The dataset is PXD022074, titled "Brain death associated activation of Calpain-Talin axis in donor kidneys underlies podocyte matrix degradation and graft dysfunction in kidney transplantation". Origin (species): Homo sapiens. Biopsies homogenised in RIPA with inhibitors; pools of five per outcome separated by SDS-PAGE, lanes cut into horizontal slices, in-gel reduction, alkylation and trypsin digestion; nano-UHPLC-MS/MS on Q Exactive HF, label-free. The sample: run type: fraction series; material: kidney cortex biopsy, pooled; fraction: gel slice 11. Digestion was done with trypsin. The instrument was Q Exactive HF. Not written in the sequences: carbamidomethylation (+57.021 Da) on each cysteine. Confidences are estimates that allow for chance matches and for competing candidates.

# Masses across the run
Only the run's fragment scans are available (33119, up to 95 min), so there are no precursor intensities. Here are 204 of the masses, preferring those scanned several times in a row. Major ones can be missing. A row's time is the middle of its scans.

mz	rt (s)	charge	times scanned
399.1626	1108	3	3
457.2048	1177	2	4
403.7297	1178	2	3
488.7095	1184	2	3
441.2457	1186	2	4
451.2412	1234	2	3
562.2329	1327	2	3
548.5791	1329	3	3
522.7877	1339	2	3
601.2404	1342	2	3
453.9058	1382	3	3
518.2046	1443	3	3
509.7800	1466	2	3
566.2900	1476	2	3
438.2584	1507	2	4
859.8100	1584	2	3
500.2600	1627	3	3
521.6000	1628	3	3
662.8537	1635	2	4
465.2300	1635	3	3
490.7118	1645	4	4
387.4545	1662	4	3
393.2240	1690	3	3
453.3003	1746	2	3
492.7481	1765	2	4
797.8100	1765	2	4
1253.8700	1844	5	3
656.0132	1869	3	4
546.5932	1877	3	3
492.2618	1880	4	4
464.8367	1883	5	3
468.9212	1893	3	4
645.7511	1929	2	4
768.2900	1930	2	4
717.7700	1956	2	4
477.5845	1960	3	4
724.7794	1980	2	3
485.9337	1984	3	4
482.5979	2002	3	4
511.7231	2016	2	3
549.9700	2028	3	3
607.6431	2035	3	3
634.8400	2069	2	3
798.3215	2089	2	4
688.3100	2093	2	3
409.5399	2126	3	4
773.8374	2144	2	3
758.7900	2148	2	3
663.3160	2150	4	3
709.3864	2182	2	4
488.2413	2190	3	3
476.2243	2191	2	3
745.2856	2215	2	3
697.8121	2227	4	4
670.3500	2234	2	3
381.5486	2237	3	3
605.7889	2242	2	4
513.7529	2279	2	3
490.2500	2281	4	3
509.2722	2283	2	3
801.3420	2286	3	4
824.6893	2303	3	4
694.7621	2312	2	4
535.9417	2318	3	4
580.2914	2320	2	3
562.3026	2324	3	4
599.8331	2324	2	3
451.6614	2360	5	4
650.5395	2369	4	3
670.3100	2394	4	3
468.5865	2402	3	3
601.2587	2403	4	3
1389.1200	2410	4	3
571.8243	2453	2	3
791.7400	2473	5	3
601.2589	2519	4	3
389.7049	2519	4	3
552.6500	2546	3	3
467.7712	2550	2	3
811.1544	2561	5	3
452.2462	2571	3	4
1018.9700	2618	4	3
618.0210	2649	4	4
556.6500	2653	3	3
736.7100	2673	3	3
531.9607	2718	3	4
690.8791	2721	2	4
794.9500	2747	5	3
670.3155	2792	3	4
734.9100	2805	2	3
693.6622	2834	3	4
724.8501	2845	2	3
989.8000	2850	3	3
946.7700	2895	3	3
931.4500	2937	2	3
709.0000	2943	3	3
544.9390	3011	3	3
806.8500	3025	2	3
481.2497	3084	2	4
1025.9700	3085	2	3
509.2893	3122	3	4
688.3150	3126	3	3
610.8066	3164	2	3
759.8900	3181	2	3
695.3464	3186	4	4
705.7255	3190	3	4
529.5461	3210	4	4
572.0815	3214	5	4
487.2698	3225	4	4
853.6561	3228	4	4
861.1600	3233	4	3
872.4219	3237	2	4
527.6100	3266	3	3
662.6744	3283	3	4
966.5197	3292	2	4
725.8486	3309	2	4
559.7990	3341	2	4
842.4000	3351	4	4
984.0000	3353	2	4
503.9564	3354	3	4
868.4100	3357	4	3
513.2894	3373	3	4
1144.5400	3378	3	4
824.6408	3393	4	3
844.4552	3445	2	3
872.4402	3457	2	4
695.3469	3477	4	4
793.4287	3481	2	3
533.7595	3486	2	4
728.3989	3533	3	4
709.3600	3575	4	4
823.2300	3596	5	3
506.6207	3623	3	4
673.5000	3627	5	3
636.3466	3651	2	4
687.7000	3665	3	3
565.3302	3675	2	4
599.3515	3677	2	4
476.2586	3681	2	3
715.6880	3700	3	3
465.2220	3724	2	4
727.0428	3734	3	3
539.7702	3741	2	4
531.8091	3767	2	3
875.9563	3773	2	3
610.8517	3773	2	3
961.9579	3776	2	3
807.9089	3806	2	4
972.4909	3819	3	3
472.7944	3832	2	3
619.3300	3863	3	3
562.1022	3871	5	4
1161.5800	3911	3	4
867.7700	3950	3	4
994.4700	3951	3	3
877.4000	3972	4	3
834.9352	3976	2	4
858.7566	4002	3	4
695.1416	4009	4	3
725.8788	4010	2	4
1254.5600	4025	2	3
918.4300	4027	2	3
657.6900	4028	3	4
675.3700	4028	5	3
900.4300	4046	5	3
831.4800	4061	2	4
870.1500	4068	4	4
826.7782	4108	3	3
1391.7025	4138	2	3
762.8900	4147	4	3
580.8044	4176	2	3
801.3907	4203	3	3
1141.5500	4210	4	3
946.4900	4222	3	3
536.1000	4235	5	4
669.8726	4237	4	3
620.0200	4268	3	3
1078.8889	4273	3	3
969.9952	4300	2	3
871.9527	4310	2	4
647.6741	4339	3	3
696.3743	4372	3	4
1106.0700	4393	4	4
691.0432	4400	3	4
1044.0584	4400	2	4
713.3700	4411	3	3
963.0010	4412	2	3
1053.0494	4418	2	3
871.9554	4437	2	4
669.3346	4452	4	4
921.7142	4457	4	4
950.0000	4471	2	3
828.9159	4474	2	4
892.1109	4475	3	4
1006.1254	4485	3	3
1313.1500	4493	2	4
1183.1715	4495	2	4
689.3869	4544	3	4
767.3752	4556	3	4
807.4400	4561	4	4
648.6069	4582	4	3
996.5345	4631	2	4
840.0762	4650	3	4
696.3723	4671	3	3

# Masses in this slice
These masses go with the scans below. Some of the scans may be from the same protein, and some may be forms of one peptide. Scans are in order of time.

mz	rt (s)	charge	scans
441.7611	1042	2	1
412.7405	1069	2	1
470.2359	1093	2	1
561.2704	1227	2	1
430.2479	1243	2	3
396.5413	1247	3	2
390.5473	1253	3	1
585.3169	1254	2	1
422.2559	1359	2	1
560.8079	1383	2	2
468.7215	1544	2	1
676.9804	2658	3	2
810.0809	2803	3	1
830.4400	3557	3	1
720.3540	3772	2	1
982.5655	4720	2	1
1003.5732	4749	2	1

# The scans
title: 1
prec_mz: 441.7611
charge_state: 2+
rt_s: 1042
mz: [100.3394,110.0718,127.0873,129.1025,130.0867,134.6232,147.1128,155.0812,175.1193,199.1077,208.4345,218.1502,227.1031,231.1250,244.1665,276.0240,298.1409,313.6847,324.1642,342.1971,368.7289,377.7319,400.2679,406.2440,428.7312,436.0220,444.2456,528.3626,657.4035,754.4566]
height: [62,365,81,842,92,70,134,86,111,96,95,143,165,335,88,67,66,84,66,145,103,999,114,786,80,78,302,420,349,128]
Identified fragments: 147.11 = y1, 244.17 = y2, 400.27 = y3, 528.36 = y4, 657.40 = y5, 754.46 = y6, 377.73 = y6++, 406.24 = y7++, 129.10 = y1-H2O, 130.09 = y1-NH3, 368.73 = y6-H2O++, 127.09 = internal GP-CO, 155.08 = internal GP, 199.11 = internal PE-CO, 227.10 = internal PE
Candidate sequences:
1. AGPEKRPK (0.99)
Protein: Serine/threonine-protein kinase PAK 4 (PAK4, O96013)

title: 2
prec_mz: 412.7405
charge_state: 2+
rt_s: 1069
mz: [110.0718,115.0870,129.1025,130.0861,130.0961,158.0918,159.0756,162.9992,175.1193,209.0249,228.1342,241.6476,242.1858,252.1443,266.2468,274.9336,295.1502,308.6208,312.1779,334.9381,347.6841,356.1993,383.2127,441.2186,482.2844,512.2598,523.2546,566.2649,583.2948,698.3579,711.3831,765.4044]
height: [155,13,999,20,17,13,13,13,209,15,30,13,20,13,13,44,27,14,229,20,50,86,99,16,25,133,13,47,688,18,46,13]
Identified fragments: 175.12 = y1, 312.18 = y2, 441.22 = y3, 512.26 = y4, 583.29 = y5, 711.38 = y6, 356.20 = y6++, 242.19 = b2, 158.09 = y1-NH3, 295.15 = y2-NH3, 566.26 = y5-NH3, 347.68 = y6-NH3++, 110.07 = Imm-H
Candidate sequences:
1. LKAAEHR (0.99)
Protein: ATPase family AAA domain-containing protein 3A (ATAD3A, Q9NVI7)

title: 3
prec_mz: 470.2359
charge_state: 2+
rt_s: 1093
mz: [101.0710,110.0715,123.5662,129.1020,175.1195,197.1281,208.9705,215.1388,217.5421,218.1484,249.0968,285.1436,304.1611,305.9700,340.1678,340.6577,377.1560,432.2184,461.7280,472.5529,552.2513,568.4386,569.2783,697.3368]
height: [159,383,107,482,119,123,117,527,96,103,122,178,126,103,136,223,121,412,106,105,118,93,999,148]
Identified fragments: 175.12 = y1, 304.16 = y2, 432.22 = y3, 569.28 = y4, 285.14 = y4++, 697.34 = y5, 552.25 = y4-NH3, 340.17 = y5-H2O++, 340.66 = y5-NH3++, 215.14 = a2, 101.07 = Imm-Q, 110.07 = Imm-H
Candidate sequences:
1. ELQHQER (0.99)
Protein: Plasmalemma vesicle-associated protein (PLVAP, Q9BX97)

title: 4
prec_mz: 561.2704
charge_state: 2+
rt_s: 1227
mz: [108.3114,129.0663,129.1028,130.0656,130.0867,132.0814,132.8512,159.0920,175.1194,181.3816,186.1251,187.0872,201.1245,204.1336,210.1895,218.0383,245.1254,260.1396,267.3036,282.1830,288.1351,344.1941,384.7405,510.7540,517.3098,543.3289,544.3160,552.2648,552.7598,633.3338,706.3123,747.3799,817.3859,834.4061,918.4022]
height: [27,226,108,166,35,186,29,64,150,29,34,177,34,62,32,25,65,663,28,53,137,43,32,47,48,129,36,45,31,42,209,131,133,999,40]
Identified fragments: 204.13 = y2, 633.33 = y6, 747.38 = y7, 834.41 = y8, 510.75 = y9++, 288.14 = b2, 918.40 = b8, 129.10 = y1-H2O, 130.09 = y1-NH3, 186.13 = y2-H2O, 817.39 = y8-NH3, 260.14 = a2, 552.26 = precursor-H2O++, 552.76 = precursor-NH3++, 159.09 = Imm-W
Candidate sequences:
1. TWSNSRGEGK (0.99)
Protein: Replication protein A 70 kDa DNA-binding subunit (RPA1, P27694)

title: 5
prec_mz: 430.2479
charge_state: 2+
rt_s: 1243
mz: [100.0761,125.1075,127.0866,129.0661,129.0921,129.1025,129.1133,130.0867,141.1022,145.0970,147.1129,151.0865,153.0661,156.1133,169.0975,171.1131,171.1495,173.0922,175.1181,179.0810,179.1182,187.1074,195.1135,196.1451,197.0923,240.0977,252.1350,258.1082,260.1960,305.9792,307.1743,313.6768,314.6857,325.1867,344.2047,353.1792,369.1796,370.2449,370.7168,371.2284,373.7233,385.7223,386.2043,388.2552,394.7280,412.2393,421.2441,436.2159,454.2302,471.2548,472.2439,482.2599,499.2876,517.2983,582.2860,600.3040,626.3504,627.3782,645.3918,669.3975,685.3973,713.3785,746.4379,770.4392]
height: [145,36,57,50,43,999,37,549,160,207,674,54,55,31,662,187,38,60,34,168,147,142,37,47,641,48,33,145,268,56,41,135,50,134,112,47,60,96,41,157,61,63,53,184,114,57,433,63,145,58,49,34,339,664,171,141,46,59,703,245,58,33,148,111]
Identified fragments: 147.11 = y1, 260.20 = y2, 388.26 = y3, 258.11 = b2, 472.24 = b4, 600.30 = b5, 713.38 = b6, 129.10 = y1-H2O, 130.09 = y1-NH3, 370.24 = y3-H2O, 371.23 = y3-NH3, 240.10 = b2-H2O, 353.18 = b3-H2O, 454.23 = b4-H2O, 582.29 = b5-H2O, 421.24 = precursor-H2O++
Candidate sequences:
1. QELTQIK (0.30)
Protein: Heterogeneous nuclear ribonucleoprotein C-like 1 (HNRNPCL1, O60812) (or a close relative), if the peptide is right

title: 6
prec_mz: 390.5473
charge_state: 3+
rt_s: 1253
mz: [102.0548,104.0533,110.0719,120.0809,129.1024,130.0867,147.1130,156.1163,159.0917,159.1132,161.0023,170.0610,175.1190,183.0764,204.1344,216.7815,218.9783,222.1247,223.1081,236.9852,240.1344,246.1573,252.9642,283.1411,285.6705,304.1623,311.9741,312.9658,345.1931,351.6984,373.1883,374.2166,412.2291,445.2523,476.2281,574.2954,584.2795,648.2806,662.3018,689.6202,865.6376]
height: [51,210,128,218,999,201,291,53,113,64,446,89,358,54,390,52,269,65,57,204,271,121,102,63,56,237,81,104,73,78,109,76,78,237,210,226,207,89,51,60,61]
Identified fragments: 175.12 = y1, 246.16 = y2, 374.22 = y3, 445.25 = y4, 574.30 = y5, 351.70 = y6++, 240.13 = b2, 222.12 = b2-H2O, 223.11 = b2-NH3, 102.05 = Imm-E
Candidate sequences:
1. [Gln->pyro-Glu]-QKVEKEAQAR (0.99)
Protein: Plasmalemma vesicle-associated protein (PLVAP, Q9BX97)

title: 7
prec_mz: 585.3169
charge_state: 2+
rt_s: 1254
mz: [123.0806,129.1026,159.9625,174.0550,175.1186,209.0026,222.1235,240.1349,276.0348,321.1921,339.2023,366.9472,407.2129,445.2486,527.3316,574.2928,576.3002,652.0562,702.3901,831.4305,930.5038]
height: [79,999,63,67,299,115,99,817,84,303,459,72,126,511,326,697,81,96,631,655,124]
Same neutral mass as scan 6, at another charge and at about the same time. Recurring here: scan 6's b2, y1, y4 and y5.
Identified fragments: 175.12 = y1, 445.25 = y4, 574.29 = y5, 702.39 = y6, 831.43 = y7, 930.50 = y8, 240.13 = b2, 339.20 = b3, 407.21 = y7-H2O++, 222.12 = b2-H2O, 321.19 = b3-H2O
Candidate sequences:
1. [Gln->pyro-Glu]-QKVEKEAQAR (0.99)
Protein: Plasmalemma vesicle-associated protein (PLVAP, Q9BX97)

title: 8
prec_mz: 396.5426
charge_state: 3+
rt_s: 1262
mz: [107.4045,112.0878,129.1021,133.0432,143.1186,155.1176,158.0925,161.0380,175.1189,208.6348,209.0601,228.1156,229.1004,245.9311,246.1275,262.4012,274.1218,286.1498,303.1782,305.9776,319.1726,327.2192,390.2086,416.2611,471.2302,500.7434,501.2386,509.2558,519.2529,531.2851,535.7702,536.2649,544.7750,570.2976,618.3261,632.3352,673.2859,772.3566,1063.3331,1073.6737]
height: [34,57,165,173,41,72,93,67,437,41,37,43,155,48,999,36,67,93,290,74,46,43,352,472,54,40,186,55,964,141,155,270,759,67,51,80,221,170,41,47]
Identified fragments: 175.12 = y1, 303.18 = y2, 416.26 = y3, 208.63 = y3++, 531.29 = y4, 618.33 = y5, 509.26 = y8++, 544.78 = y9++, 327.22 = b3, 570.30 = b5, 772.36 = b7, 158.09 = y1-NH3, 286.15 = y2-NH3, 500.74 = y8-NH3++, 535.77 = y9-H2O++, 536.26 = y9-NH3++, 143.12 = a2, 471.23 = internal AREN, 112.09 = Imm-R-NH3
Candidate sequences:
1. VARENSDLQR (0.99)
Protein: Plasmalemma vesicle-associated protein (PLVAP, Q9BX97)

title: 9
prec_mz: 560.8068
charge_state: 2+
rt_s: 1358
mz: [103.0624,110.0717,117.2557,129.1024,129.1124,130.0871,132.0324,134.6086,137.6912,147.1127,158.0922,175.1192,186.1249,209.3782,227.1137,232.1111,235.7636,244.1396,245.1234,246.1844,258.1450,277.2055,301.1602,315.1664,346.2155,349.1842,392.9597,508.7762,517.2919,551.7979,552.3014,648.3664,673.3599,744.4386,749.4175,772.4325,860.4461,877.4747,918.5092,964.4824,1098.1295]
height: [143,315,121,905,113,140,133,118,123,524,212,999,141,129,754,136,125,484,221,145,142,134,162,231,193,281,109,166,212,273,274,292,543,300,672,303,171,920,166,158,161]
Identified fragments: 175.12 = y1, 349.18 = y3, 648.37 = y6, 749.42 = y7, 877.47 = y8, 517.29 = y9++, 244.14 = b2, 673.36 = b6, 772.43 = b7, 158.09 = y1-NH3, 245.12 = y2-NH3, 860.45 = y8-NH3, 508.78 = y9-NH3++, 227.11 = b2-NH3, 744.44 = a7, 551.80 = precursor-H2O++, 552.30 = precursor-NH3++, 129.11 = Imm-R
Candidate sequences:
1. SRQTSLVSSR (0.99)
Protein: SNW domain-containing protein 1 (SNW1, Q13573)

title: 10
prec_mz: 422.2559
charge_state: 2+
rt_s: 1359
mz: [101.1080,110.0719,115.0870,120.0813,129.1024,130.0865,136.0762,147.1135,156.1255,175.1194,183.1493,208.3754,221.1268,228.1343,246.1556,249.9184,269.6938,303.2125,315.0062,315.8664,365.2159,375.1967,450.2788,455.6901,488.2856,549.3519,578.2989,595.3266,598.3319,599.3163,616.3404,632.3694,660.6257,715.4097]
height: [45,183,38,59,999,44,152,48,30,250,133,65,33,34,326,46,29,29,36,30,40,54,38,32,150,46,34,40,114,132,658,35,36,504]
Identified fragments: 175.12 = y1, 246.16 = y2, 375.20 = y3, 488.29 = y4, 616.34 = y5, 715.41 = y6, 598.33 = y5-H2O, 599.32 = y5-NH3, 101.11 = a1, 228.13 = internal VQ
Candidate sequences:
1. KVQLEAR (0.99)
Protein: Collagen alpha-1(XVIII) chain (COL18A1, P39060)

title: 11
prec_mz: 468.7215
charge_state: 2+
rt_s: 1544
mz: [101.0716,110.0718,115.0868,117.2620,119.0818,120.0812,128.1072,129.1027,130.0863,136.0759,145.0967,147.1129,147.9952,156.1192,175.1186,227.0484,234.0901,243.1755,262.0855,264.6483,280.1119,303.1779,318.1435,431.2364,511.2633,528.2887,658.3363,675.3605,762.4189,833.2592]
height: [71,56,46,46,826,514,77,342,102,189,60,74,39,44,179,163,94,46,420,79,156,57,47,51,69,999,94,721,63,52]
Identified fragments: 175.12 = y1, 303.18 = y2, 431.24 = y3, 528.29 = y4, 264.65 = y4++, 675.36 = y5, 262.09 = b2, 511.26 = y4-NH3, 658.34 = y5-NH3, 234.09 = a2, 101.07 = Imm-Q, 120.08 = Imm-F
Candidate sequences:
1. TCFPQQR (0.99)
Protein: Dystrobrevin beta (DTNB, O60941)

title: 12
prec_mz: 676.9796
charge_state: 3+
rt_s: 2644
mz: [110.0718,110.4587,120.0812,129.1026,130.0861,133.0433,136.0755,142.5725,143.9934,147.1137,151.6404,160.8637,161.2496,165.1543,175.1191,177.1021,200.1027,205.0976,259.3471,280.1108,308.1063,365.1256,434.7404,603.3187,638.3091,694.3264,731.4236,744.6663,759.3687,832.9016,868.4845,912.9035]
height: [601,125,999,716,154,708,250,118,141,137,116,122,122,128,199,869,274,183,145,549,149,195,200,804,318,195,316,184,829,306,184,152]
Identified fragments: 175.12 = y1, 603.32 = y6, 731.42 = y7, 868.48 = y8, 434.74 = y8++, 638.31 = y11++, 759.37 = y13++, 832.90 = y14++, 912.90 = y15++, 205.10 = b2, 365.13 = b3, 694.33 = y12-NH3++, 177.10 = a2, 200.10 = internal AQ, 280.11 = internal FC-CO, 308.11 = internal FC, 110.07 = Imm-H, 120.08 = Imm-F, 133.04 = Imm-C(cam), 136.08 = Imm-Y
Candidate sequences:
1. GFCFLEYEDHKSAAQAR (0.99)
Protein: Heterogeneous nuclear ribonucleoprotein R (HNRNPR, O43390)

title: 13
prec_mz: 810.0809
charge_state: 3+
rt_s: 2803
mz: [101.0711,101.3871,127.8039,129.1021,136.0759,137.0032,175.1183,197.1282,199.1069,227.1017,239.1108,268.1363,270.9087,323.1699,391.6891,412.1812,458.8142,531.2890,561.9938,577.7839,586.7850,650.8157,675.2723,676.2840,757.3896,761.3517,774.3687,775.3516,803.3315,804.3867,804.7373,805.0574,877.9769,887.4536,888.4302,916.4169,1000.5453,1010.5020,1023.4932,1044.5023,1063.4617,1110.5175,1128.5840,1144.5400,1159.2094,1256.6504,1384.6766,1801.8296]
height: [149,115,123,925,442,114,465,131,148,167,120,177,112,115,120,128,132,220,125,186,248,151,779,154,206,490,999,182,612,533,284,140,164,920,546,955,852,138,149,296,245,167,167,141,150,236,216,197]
Identified fragments: 175.12 = y1, 531.29 = y4, 774.37 = y6, 887.45 = y7, 1000.55 = y8, 1128.58 = y9, 1256.65 = y10, 268.14 = b2, 675.27 = b5, 803.33 = b6, 916.42 = b7, 1044.50 = b8, 586.79 = b9++, 650.82 = b10++, 577.78 = b9-H2O++, 101.07 = Imm-Q, 136.08 = Imm-Y
Candidate sequences:
1. [Gln->pyro-Glu]-QRYEDQLKQQQLLNEENLR (0.99)
Protein: ATPase family AAA domain-containing protein 3A (ATAD3A, Q9NVI7) (or a close relative)

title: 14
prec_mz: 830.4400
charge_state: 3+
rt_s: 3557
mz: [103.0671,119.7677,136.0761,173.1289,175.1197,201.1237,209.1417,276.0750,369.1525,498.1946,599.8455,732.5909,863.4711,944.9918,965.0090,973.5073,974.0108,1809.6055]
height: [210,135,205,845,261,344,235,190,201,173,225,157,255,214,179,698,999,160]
Identified fragments: 175.12 = y1, 599.85 = y11++, 863.47 = y15++, 944.99 = y16++, 973.51 = y17++, 201.12 = b2, 965.01 = y17-NH3++, 173.13 = a2, 136.08 = Imm-Y, 974.01 = y17++ isotope
Candidate sequences:
1. SLDNLGYNLYHPLGSELASIRR with an M+1 precursor (0.85)
Protein: Plasmalemma vesicle-associated protein (PLVAP, Q9BX97)

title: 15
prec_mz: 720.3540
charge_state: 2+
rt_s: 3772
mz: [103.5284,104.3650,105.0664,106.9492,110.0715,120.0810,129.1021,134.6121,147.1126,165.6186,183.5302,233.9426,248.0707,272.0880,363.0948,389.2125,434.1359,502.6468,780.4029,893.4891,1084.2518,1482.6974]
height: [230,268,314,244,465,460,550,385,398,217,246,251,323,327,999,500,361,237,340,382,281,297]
Identified fragments: 147.11 = y1, 389.21 = y3, 780.40 = y6, 893.49 = y7, 248.07 = b2, 363.09 = b3, 434.14 = b4, 129.10 = y1-H2O, 120.08 = Imm-F
Candidate sequences:
1. SCDALLFMLNQK (0.99)
Protein: Plasmalemma vesicle-associated protein (PLVAP, Q9BX97)

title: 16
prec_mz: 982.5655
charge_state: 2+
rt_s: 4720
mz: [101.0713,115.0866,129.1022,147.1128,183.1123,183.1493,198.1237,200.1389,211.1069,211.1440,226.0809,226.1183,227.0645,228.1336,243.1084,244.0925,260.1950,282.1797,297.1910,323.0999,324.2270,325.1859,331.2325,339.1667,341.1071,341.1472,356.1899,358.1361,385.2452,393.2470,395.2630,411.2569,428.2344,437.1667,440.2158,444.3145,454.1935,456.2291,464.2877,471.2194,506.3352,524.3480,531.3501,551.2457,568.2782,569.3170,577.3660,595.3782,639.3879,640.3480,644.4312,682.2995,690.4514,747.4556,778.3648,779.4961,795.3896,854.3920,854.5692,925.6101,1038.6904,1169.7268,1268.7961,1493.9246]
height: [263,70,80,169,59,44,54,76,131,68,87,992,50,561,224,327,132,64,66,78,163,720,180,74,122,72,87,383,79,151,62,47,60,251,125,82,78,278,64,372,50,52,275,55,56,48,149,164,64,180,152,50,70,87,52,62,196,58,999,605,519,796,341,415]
Identified fragments: 147.11 = y1, 260.20 = y2, 331.23 = y3, 444.31 = y4, 531.35 = y5, 644.43 = y6, 854.57 = y8, 925.61 = y9, 1038.69 = y10, 1169.73 = y11, 1268.80 = y12, 1493.92 = y14, 747.46 = y14++, 228.13 = b2, 356.19 = b3, 471.22 = b4, 568.28 = b5, 795.39 = b7, 129.10 = y1-H2O, 211.11 = b2-NH3, 339.17 = b3-NH3, 454.19 = b4-NH3, 551.25 = b5-NH3, 778.36 = b7-NH3, 200.14 = a2, 183.15 = internal PL-CO, 198.12 = internal PQ-CO, 211.14 = internal PL, 226.12 = internal PQ, 243.11 = internal NQ, 244.09 = internal QD, 282.18 = internal LAP, 324.23 = internal PLI, 325.19 = internal PQV, 341.15 = internal QDP, 358.14 = internal NQD, 385.25 = internal ISIA, 395.26 = internal LAPL, 411.26 = internal PLIS, 440.22 = internal DPQV, 456.23 = internal PQVM, 595.38 = internal PLISIA, 640.35 = internal PQVMLA, 101.07 = Imm-Q
Candidate sequences:
1. INQDPQVMLAPLISIALK (0.99)
Protein: Phosphoglucomutase-1 (PGM1, P36871)

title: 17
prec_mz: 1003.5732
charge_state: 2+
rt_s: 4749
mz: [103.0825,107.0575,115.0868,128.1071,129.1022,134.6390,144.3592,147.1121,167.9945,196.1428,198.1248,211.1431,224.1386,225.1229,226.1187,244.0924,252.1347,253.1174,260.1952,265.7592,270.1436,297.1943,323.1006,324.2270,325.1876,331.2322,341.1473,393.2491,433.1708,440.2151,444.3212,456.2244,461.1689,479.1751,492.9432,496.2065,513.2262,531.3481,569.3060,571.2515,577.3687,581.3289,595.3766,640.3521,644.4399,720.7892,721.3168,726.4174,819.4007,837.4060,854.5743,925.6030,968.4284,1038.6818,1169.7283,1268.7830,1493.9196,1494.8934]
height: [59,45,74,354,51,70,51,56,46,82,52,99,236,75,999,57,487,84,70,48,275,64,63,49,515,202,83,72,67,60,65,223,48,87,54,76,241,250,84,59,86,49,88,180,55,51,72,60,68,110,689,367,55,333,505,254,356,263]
Identified fragments: 147.11 = y1, 260.20 = y2, 331.23 = y3, 444.32 = y4, 531.35 = y5, 854.57 = y8, 925.60 = y9, 1038.68 = y10, 1169.73 = y11, 1268.78 = y12, 1493.92 = y14, 270.14 = b2, 513.23 = b4, 837.41 = b7, 129.10 = y1-H2O, 252.13 = b2-H2O, 253.12 = b2-NH3, 496.21 = b4-NH3, 721.32 = b6-NH3, 819.40 = b7-H2O, 128.11 = a1, 198.12 = internal PQ-CO, 211.14 = internal PL, 226.12 = internal PQ, 244.09 = internal QD, 324.23 = internal PLI, 325.19 = internal PQV, 440.22 = internal DPQV, 456.22 = internal PQVM, 569.31 = internal PQVML, 595.38 = internal PLISIA
Candidate sequences:
1. [Acetyl]-INQDPQVMLAPLISIALK (0.50)
Protein: Phosphoglucomutase-1 (PGM1, P36871), if the peptide is right

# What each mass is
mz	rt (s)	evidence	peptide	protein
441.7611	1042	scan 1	AGPEKRPK	PAK4
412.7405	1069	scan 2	LKAAEHR	ATAD3A
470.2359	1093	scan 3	ELQHQER	PLVAP
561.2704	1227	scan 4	TWSNSRGEGK	RPA1
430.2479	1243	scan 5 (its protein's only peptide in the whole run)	QELTQIK (only a guess)	HNRNPCL1 (or a close relative), if the peptide is right (rests on one peptide)
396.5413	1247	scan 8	VARENSDLQR	PLVAP
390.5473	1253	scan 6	[Gln->pyro-Glu]-QKVEKEAQAR	PLVAP
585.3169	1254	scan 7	[Gln->pyro-Glu]-QKVEKEAQAR	PLVAP
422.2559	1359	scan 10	KVQLEAR	COL18A1
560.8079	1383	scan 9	SRQTSLVSSR	SNW1
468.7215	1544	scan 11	TCFPQQR	DTNB
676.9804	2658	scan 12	GFCFLEYEDHKSAAQAR	HNRNPR
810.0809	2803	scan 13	[Gln->pyro-Glu]-QRYEDQLKQQQLLNEENLR	ATAD3A (or a close relative)
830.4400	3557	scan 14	SLDNLGYNLYHPLGSELASIRR with an M+1 precursor	PLVAP
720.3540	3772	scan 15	SCDALLFMLNQK	PLVAP
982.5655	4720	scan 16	INQDPQVMLAPLISIALK	PGM1
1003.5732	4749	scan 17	[Acetyl]-INQDPQVMLAPLISIALK (only a guess)	PGM1, if the peptide is right

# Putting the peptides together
- Scans 2 and 13: 2 peptides of ATPase family AAA domain-containing protein 3A (ATAD3A, Q9NVI7). These scans cover residues 139-157 and 213-219 of its 586 residues. 1 of the peptides could also come from a close relative.
- Scans 3, 6, 7, 8, 14 and 15: 5 peptides of Plasmalemma vesicle-associated protein (PLVAP, Q9BX97). These scans cover residues 153-164, 205-211, 249-270, 297-306 and 323-332 of its 442 residues.